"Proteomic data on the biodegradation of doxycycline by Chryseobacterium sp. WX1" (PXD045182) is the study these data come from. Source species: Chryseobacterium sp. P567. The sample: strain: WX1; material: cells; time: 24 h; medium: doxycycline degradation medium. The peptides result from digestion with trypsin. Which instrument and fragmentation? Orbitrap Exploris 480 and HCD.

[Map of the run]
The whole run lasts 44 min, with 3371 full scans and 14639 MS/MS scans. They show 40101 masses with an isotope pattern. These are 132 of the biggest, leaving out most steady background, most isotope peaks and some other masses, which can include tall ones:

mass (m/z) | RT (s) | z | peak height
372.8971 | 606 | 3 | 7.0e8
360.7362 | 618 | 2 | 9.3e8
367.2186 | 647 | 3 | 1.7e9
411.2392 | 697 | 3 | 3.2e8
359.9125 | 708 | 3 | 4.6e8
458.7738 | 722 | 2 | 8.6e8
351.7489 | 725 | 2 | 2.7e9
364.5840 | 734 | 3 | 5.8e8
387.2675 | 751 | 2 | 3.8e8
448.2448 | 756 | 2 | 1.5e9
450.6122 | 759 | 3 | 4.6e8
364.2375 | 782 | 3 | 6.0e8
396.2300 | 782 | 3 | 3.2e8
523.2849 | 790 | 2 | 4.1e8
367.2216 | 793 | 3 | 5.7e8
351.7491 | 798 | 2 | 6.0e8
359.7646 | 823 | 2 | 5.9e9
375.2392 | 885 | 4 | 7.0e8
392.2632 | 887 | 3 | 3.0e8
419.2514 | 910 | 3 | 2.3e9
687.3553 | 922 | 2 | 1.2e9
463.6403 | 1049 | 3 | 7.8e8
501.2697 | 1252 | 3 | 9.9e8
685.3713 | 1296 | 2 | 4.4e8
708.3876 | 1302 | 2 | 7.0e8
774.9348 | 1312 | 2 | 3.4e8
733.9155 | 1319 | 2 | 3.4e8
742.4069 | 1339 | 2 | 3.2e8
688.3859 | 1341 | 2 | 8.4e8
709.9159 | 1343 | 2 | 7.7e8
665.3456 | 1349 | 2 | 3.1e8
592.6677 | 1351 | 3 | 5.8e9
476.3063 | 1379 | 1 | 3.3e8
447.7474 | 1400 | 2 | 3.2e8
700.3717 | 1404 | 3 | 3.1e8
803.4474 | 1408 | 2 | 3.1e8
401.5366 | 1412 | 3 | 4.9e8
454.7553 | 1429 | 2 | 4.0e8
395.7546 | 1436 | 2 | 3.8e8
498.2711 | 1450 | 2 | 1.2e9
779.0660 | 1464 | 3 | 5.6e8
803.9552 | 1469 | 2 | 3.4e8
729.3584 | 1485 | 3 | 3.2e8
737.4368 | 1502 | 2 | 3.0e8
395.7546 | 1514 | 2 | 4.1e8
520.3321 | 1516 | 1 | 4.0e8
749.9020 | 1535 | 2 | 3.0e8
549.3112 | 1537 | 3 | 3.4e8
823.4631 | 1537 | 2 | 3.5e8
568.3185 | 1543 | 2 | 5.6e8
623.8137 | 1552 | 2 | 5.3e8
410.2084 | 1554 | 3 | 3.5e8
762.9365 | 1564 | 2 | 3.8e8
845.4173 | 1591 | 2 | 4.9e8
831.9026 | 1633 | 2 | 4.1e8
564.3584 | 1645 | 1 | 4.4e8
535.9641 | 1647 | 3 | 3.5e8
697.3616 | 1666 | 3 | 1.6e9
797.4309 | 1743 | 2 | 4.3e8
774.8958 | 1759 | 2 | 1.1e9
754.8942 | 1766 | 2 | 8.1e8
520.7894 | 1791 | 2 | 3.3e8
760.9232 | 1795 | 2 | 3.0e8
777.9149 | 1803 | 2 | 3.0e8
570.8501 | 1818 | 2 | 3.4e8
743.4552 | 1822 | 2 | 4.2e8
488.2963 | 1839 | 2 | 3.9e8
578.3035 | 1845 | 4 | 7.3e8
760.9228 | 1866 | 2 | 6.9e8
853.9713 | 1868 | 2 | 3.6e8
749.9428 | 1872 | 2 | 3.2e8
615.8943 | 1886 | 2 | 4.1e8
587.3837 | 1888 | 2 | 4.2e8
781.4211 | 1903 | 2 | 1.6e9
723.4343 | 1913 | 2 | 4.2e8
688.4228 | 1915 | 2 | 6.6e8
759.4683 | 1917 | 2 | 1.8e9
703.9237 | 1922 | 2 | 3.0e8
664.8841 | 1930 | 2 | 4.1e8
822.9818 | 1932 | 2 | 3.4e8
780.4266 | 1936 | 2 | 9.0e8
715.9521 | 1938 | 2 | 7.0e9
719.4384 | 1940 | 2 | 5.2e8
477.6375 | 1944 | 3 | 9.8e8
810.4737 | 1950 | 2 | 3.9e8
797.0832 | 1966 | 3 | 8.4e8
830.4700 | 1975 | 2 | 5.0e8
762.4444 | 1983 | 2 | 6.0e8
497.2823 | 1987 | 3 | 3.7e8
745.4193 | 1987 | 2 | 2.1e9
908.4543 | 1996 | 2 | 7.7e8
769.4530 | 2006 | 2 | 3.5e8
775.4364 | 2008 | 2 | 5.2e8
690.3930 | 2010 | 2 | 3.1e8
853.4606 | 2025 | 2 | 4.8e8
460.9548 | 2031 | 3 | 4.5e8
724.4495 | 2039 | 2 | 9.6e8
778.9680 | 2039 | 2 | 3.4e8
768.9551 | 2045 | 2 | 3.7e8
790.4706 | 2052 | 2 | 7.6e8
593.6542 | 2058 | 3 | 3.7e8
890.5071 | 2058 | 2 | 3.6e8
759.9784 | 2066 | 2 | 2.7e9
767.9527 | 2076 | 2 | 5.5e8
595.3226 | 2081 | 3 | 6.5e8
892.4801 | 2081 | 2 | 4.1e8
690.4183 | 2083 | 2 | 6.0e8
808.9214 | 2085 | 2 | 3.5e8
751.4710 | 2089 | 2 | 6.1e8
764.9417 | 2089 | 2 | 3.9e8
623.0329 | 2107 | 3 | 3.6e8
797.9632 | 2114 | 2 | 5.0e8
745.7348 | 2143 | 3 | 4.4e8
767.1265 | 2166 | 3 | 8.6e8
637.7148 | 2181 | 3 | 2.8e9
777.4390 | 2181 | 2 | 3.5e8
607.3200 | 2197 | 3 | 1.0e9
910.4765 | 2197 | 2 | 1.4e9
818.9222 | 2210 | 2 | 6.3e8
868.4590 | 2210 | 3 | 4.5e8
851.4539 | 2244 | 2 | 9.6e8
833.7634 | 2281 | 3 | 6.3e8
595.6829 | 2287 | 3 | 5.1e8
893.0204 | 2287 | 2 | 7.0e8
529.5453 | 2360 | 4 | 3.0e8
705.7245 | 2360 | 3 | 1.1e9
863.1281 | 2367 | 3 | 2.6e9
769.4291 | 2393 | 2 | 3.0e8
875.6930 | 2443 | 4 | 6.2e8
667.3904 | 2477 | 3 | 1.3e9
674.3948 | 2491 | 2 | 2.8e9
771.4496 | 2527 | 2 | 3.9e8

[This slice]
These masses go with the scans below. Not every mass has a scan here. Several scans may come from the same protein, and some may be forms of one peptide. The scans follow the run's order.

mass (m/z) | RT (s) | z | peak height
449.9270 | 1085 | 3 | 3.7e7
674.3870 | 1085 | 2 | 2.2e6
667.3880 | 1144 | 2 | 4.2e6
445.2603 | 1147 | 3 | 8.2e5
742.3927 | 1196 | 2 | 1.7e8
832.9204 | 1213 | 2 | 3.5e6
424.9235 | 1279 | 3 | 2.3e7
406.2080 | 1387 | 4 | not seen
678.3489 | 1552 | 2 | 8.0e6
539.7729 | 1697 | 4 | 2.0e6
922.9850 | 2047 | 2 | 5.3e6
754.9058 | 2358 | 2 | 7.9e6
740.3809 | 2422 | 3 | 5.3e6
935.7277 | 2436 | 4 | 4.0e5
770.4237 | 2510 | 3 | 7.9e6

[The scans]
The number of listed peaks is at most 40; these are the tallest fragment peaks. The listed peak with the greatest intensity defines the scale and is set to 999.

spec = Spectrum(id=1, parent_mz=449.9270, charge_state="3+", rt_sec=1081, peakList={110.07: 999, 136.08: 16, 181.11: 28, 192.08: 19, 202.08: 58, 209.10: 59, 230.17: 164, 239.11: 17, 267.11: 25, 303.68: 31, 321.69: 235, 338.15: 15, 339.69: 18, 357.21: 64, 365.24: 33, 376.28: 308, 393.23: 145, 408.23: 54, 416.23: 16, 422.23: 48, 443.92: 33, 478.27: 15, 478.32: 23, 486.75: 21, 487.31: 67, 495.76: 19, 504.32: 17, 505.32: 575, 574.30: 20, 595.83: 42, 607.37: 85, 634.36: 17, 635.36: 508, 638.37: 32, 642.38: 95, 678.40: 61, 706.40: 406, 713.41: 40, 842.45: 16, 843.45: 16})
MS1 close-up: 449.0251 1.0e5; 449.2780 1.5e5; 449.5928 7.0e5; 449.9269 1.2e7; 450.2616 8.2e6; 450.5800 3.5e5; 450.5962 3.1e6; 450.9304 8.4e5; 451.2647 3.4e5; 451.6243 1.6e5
Identified fragments: 110.07 is imm H; 136.08 is imm Y; 181.11 is int(AH-CO); 209.10 is int(AH); 230.17 is whole tag; 239.11 is int(HE-CO); 267.11 is int(HE); 321.69 is y_3 2+; 338.15 is int(EAH); 357.21 is y_4 2+; 365.24 is a_1; 376.28 is y_1; 393.23 is b_1; 422.23 is b_5 2+; 443.92 is parent-H2O 3+; 478.27 is y_6 2+; 478.32 is a_2; 486.75 is b_6 2+; 487.31 is y_2-H2O; 505.32 is y_2; 607.37 is a_3; 635.36 is b_3; 642.38 is y_3; 678.40 is a_4; 706.40 is b_4; 713.41 is y_4; 842.45 is y_5; 843.45 is b_5
Putative IDs:
  [+229.1629]-YLEAHEK[+229.1629] (0.99)
Protein: Peptidoglycan glycosyltransferase (EU348_18195, A0A411DRK9, Chryseobacterium indologenes)

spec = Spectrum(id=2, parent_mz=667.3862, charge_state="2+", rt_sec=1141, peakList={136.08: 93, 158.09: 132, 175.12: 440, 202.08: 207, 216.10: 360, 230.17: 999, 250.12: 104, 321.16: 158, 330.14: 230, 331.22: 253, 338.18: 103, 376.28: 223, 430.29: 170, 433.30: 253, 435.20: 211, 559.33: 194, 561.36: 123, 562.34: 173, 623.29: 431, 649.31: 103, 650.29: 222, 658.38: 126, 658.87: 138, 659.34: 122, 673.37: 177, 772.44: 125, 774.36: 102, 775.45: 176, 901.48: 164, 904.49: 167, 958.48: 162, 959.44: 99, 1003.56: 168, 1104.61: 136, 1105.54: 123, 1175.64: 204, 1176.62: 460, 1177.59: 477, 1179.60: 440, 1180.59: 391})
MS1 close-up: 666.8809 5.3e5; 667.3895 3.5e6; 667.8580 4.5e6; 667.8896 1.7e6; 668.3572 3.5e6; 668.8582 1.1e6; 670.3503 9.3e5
Identified fragments: 230.17 is whole tag; 331.22 is b_1; 376.28 is y_1; 430.29 is b_2; 433.30 is y_2; 559.33 is b_3; 562.34 is y_3; 658.38 is parent-H2O 2+; 673.37 is b_4; 772.44 is b_5; 775.45 is y_5; 901.48 is b_6; 904.49 is y_6; 1003.56 is y_7
Putative IDs:
  [+229.1629]-TVENVEGK[+229.1629] (0.90)
Protein: Translocation/assembly module TamB (EU348_15215, A0A411DQ54, Chryseobacterium indologenes)

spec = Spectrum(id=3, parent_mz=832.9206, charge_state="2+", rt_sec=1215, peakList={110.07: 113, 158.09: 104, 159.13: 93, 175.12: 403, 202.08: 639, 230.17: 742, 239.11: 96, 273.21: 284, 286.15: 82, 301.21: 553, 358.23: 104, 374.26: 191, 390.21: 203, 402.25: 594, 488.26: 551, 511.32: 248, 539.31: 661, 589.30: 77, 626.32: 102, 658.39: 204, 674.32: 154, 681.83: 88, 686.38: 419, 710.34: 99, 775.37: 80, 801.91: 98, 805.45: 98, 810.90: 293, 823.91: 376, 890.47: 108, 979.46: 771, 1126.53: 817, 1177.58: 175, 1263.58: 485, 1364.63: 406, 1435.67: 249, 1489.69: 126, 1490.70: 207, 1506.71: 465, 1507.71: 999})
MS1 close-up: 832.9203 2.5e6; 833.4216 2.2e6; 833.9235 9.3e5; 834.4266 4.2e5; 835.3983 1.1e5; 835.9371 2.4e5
Identified fragments: 110.07 is imm H; 158.09 is y_1-NH3; 175.12 is y_1; 230.17 is whole tag; 239.11 is int(TH); 273.21 is a_1; 286.15 is y_3-NH3; 301.21 is b_1; 374.26 is a_2; 402.25 is b_2; 488.26 is y_5; 511.32 is a_3; 539.31 is b_3; 589.30 is b_9 2+; 658.39 is a_4; 674.32 is y_7; 681.83 is b_11 2+; 686.38 is b_4; 710.34 is b_12 2+; 775.37 is y_8; 823.91 is parent-H2O 2+; 890.47 is b_6; 979.46 is y_10; 1126.53 is y_11; 1177.58 is b_9; 1263.58 is y_12; 1364.63 is y_13
Putative IDs:
  [+229.1629]-ATHFFGTGEGQGAR (0.99)
Protein: Peptidoglycan glycosyltransferase (EU348_18195, A0A411DRK9, Chryseobacterium indologenes)

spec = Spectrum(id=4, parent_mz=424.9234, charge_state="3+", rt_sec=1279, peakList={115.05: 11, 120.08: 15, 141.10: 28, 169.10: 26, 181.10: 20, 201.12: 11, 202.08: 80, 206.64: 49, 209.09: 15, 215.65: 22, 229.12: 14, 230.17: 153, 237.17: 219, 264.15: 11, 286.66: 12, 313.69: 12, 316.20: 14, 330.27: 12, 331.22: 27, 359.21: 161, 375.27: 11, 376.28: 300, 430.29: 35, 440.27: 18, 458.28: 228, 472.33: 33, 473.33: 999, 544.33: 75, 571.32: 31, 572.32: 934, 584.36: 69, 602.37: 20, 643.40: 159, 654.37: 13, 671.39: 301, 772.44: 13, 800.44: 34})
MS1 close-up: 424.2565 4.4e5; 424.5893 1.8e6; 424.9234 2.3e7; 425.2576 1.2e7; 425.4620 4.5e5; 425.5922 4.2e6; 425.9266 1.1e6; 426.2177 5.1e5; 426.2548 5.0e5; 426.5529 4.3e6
Identified fragments: 201.12 is int(VE-CO); 229.12 is int(VE); 230.17 is whole tag; 237.17 is y_2 2+; 331.22 is a_1; 359.21 is b_1; 376.28 is y_1; 430.29 is a_2; 440.27 is b_2-H2O; 458.28 is b_2; 473.33 is y_2; 544.33 is a_3; 572.32 is b_3; 584.36 is y_3-H2O; 602.37 is y_3; 643.40 is a_4; 654.37 is b_4-NH3; 671.39 is b_4; 772.44 is a_5; 800.44 is b_5
Putative IDs:
  [+229.1629]-EVNVEPK[+229.1629] (0.99)
Protein: Peptidoglycan glycosyltransferase (EU348_18195, A0A411DRK9, Chryseobacterium indologenes)

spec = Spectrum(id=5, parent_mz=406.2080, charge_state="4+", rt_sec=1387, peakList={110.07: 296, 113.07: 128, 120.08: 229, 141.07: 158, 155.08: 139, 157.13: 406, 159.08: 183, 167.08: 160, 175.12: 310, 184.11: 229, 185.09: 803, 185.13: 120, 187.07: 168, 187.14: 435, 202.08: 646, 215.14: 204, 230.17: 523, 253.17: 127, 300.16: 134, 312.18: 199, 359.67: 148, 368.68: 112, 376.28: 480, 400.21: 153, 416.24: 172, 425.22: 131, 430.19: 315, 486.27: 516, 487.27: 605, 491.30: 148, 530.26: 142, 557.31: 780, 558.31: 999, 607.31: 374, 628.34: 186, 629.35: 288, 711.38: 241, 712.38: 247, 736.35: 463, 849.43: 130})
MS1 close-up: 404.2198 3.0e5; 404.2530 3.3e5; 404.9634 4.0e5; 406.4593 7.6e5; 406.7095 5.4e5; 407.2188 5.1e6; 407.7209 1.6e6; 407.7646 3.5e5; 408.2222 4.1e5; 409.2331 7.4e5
Identified fragments: 110.07 is imm H; 157.13 is a_2; 175.12 is y_1; 185.13 is b_2; 300.16 is int(LGE); 312.18 is y_2; 359.67 is y_6-H2O 2+; 368.68 is y_6 2+; 425.22 is y_7 2+; 607.31 is y_5; 736.35 is y_6; 849.43 is y_7
Putative IDs:
  ALGELGMTLEGTHHR (0.90)
Protein: Exonuclease domain-containing protein (EG352_19355, A0AAD0Z3X7, Chryseobacterium indologenes)

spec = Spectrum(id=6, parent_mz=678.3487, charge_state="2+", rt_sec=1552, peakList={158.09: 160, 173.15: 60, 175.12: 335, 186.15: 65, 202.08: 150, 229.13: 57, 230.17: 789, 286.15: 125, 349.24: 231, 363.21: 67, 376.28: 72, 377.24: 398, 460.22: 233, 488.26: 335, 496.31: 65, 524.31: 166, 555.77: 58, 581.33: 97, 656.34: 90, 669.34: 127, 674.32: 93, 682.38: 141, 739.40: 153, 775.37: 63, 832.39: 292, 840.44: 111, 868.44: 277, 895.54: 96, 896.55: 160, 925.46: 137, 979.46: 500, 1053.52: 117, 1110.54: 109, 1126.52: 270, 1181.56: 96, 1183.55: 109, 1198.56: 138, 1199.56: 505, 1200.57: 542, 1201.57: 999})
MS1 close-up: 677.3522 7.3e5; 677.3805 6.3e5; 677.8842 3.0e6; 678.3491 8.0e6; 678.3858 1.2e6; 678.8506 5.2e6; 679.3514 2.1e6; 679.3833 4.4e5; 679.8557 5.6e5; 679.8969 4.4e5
Against scan 3, this peptide measures about 309.14 Da lighter. Shared peaks include that scan's y_1, y_5, y_7, y_8 and y_10. Moved by the same mass: scan 3's b_4 to 377.24 (b_1 here), b_6 to 581.33 (b_3 here), b_9 to 868.44 (b_6 here).
Identified fragments: 158.09 is y_1-NH3; 175.12 is y_1; 229.13 is y_2-NH3; 230.17 is whole tag; 286.15 is y_3-NH3; 349.24 is a_1; 377.24 is b_1; 488.26 is y_5; 496.31 is a_2; 524.31 is b_2; 581.33 is b_3; 669.34 is parent-H2O 2+; 674.32 is y_7; 682.38 is b_4; 739.40 is b_5; 775.37 is y_8; 832.39 is y_9; 840.44 is a_6; 868.44 is b_6; 925.46 is b_7; 979.46 is y_10; 1053.52 is b_8; 1110.54 is b_9
Putative IDs:
  [+229.1629]-FFGTGEGQGAR (0.99)
Protein: Peptidoglycan glycosyltransferase (EU348_18195, A0A411DRK9, Chryseobacterium indologenes)

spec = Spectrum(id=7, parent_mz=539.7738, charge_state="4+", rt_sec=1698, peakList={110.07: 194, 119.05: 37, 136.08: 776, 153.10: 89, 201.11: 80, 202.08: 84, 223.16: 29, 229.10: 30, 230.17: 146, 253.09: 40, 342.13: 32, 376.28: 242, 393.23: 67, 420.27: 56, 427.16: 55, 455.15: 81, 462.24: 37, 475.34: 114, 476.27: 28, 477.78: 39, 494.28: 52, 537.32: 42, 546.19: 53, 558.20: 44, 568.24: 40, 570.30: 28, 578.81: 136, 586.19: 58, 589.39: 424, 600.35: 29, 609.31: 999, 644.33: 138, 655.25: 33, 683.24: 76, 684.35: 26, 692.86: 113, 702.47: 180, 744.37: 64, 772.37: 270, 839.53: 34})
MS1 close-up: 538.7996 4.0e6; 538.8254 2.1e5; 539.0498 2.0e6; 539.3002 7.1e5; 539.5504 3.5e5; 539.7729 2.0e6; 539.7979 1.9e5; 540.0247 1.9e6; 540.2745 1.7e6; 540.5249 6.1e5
Identified fragments: 110.07 is imm H; 136.08 is imm Y; 201.11 is int(PM-CO); 229.10 is int(PM); 230.17 is whole tag; 253.09 is int(DH); 376.28 is y_1; 393.23 is b_1; 420.27 is y_5 2+; 455.15 is int(SDDH); 462.24 is y_10 3+; 475.34 is y_2; 476.27 is b_2-H2O; 477.78 is y_6 2+; 494.28 is b_2; 546.19 is int(PMSDD); 570.30 is y_8-NH3 2+; 578.81 is y_8 2+; 589.39 is y_3; 609.31 is b_3; 644.33 is y_9 2+; 683.24 is int(PMSDDH); 684.35 is y_10-NH3 2+; 692.86 is y_10 2+; 702.47 is y_4; 744.37 is a_4; 772.37 is b_4; 839.53 is y_5
Putative IDs:
  [+229.1629]-YTDYPMSDDHINVK[+229.1629] (0.99)
Protein: Exonuclease domain-containing protein (EG352_19355, A0AAD0Z3X7, Chryseobacterium indologenes)

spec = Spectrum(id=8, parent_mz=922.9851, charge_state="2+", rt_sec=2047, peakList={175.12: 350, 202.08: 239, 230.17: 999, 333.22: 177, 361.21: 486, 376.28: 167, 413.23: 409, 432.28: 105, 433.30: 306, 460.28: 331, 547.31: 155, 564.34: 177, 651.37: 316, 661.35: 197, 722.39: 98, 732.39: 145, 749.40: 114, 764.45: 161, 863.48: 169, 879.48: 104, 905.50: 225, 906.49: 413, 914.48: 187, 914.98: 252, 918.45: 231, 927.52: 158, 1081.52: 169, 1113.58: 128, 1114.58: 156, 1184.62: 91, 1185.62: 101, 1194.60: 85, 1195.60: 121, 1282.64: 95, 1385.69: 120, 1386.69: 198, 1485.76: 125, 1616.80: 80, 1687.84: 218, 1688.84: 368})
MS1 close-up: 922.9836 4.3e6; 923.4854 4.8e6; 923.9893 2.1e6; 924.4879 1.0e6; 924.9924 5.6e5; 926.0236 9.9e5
Identified fragments: 230.17 is whole tag; 333.22 is a_1; 361.21 is b_1; 376.28 is y_1; 432.28 is a_2; 433.30 is y_2; 460.28 is b_2; 547.31 is b_3; 564.34 is y_3; 651.37 is y_4; 661.35 is b_4; 732.39 is b_5; 764.45 is y_5; 914.48 is parent-NH3 2+; 914.98 is parent-NH3 2+ 13C; 918.45 is b_7; 927.52 is y_6; 1081.52 is b_8; 1113.58 is y_8; 1114.58 is y_8 13C; 1184.62 is y_9; 1185.62 is y_9 13C; 1194.60 is b_9; 1195.60 is b_9 13C; 1385.69 is y_11; 1386.69 is y_11 13C
Putative IDs:
  [+229.1629]-MVSNAGEYLSMGK[+229.1629] (0.99)
Protein: Translocation/assembly module TamB (EU348_15215, A0A411DQ54, Chryseobacterium indologenes)

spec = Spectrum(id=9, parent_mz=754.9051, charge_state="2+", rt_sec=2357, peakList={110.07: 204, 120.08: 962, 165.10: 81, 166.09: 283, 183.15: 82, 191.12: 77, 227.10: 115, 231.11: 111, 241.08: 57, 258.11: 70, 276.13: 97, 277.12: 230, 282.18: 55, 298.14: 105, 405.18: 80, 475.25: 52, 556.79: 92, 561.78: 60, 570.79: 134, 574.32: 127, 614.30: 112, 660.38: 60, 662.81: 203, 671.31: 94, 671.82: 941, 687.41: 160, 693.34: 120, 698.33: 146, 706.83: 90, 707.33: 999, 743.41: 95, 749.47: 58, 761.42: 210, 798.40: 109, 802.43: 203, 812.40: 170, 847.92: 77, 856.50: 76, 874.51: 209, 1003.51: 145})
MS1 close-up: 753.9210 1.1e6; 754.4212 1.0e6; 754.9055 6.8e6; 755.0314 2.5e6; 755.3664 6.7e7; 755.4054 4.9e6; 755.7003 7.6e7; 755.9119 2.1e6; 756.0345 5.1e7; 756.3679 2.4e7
Identified fragments: 120.08 is imm F; 166.09 is y_1; 298.14 is int(PEA); 660.38 is b_4; 743.41 is b_5-H2O; 761.42 is b_5; 856.50 is b_6-H2O; 874.51 is b_6
Putative IDs:
  [+229.1629]-TSELTLPEAATF (0.80)
  something unlisted (0.20)
Protein: Peptidoglycan glycosyltransferase (EU348_18195, A0A411DRK9, Chryseobacterium indologenes), if the peptide is right

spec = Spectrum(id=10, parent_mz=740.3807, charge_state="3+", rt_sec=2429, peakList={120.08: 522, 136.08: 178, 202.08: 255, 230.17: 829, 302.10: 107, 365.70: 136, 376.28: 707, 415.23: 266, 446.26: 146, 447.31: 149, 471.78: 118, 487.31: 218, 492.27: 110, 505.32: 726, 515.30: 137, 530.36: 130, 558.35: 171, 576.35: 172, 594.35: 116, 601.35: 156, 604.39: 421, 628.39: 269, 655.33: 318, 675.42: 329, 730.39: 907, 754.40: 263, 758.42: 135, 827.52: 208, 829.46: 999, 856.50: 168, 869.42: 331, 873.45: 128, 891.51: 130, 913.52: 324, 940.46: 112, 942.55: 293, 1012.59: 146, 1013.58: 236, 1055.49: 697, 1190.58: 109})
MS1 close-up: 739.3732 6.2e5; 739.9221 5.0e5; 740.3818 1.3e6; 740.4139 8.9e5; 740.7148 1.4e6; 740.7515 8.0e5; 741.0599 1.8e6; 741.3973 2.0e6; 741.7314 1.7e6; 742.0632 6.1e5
Identified fragments: 120.08 is imm F; 136.08 is imm Y; 230.17 is whole tag; 302.10 is int(DAD); 376.28 is y_1; 487.31 is y_2-H2O; 492.27 is b_2; 505.32 is y_2; 604.39 is y_3; 655.33 is b_3; 675.42 is y_4; 754.40 is b_4; 869.42 is b_5; 940.46 is b_6; 1055.49 is b_7
Putative IDs:
  [+229.1629]-DFYVDADINDFAVEK[+229.1629] (0.99)
Protein: Translocation/assembly module TamB (EU348_15215, A0A411DQ54, Chryseobacterium indologenes)

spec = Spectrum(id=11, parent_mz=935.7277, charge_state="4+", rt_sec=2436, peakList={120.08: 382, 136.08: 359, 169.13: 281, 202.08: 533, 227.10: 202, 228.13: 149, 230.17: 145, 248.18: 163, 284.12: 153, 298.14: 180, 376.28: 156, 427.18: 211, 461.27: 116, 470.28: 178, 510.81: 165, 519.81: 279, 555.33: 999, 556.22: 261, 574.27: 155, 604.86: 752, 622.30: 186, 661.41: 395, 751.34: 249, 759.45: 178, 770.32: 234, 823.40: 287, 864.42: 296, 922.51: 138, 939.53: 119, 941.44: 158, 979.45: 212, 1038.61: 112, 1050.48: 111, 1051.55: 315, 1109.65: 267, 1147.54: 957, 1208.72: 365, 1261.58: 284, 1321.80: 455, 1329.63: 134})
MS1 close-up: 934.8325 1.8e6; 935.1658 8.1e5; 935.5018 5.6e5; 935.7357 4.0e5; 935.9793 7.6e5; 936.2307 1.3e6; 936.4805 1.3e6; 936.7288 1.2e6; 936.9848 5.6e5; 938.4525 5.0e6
Identified fragments: 230.17 is whole tag; 1329.63 is y_25-H2O 2+
Putative IDs:
  [+229.1629]-VHSAGVLGNN[+0.9840]SLNLTGTVNNNTSSPIIDLTAEMR (0.10)
  [+229.1629]-VHSAGVLGN[+0.9840]NSLNLTGTVNNNTSSPIIDLTAEMR (0.10)
  [+229.1629]-VHSAGVLGNNSLN[+0.9840]LTGTVNNNTSSPIIDLTAEMR (0.10)
  [+229.1629]-VHSAGVLGNNSLNLTGTVNN[+0.9840]NTSSPIIDLTAEMR (0.10)
  something unlisted (0.60)
Protein: Translocation/assembly module TamB (EU348_15215, A0A411DQ54, Chryseobacterium indologenes), if the peptide is right

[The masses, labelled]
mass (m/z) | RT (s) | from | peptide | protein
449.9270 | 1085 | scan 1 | [+229.1629]-YLEAHEK[+229.1629] | Peptidoglycan glycosyltransferase (A0A411DRK9)
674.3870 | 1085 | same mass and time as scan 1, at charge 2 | [+229.1629]-YLEAHEK[+229.1629] | Peptidoglycan glycosyltransferase (A0A411DRK9)
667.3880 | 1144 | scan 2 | [+229.1629]-TVENVEGK[+229.1629] | Translocation/assembly module TamB (A0A411DQ54)
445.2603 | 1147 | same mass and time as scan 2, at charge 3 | [+229.1629]-TVENVEGK[+229.1629] | Translocation/assembly module TamB (A0A411DQ54)
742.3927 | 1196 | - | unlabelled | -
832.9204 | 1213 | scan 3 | [+229.1629]-ATHFFGTGEGQGAR | Peptidoglycan glycosyltransferase (A0A411DRK9)
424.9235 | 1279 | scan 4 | [+229.1629]-EVNVEPK[+229.1629] | Peptidoglycan glycosyltransferase (A0A411DRK9)
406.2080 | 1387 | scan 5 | ALGELGMTLEGTHHR | Exonuclease domain-containing protein (A0AAD0Z3X7)
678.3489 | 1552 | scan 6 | [+229.1629]-FFGTGEGQGAR | Peptidoglycan glycosyltransferase (A0A411DRK9)
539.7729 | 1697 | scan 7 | [+229.1629]-YTDYPMSDDHINVK[+229.1629] | Exonuclease domain-containing protein (A0AAD0Z3X7)
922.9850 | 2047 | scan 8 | [+229.1629]-MVSNAGEYLSMGK[+229.1629] | Translocation/assembly module TamB (A0A411DQ54)
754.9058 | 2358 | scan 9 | [+229.1629]-TSELTLPEAATF (uncertain) | Peptidoglycan glycosyltransferase (A0A411DRK9), if the peptide is right
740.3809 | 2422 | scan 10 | [+229.1629]-DFYVDADINDFAVEK[+229.1629] | Translocation/assembly module TamB (A0A411DQ54)
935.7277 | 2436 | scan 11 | [+229.1629]-VHSAGVLGNN[+0.9840]SLNLTGTVNNNTSSPIIDLTAEMR (only a guess) | Translocation/assembly module TamB (A0A411DQ54), if the peptide is right
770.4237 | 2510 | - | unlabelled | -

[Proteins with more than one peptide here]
- Scans 1, 3, 4 and 6: 4 peptides of Peptidoglycan glycosyltransferase (EU348_18195, A0A411DRK9, Chryseobacterium indologenes). These scans cover residues 305-311, 606-612 and 685-698 of its 792 residues. Scan 9 may belong here too.
- Scans 2, 8 and 10: 3 peptides of Translocation/assembly module TamB (EU348_15215, A0A411DQ54, Chryseobacterium indologenes). These scans cover residues 27-34, 940-954 and 1350-1362 of its 1596 residues. Scan 11 may belong here too.
- Scans 5 and 7: 2 peptides of Exonuclease domain-containing protein (EG352_19355, A0AAD0Z3X7, Chryseobacterium indologenes). These scans cover residues 118-131 and 150-164 of its 183 residues.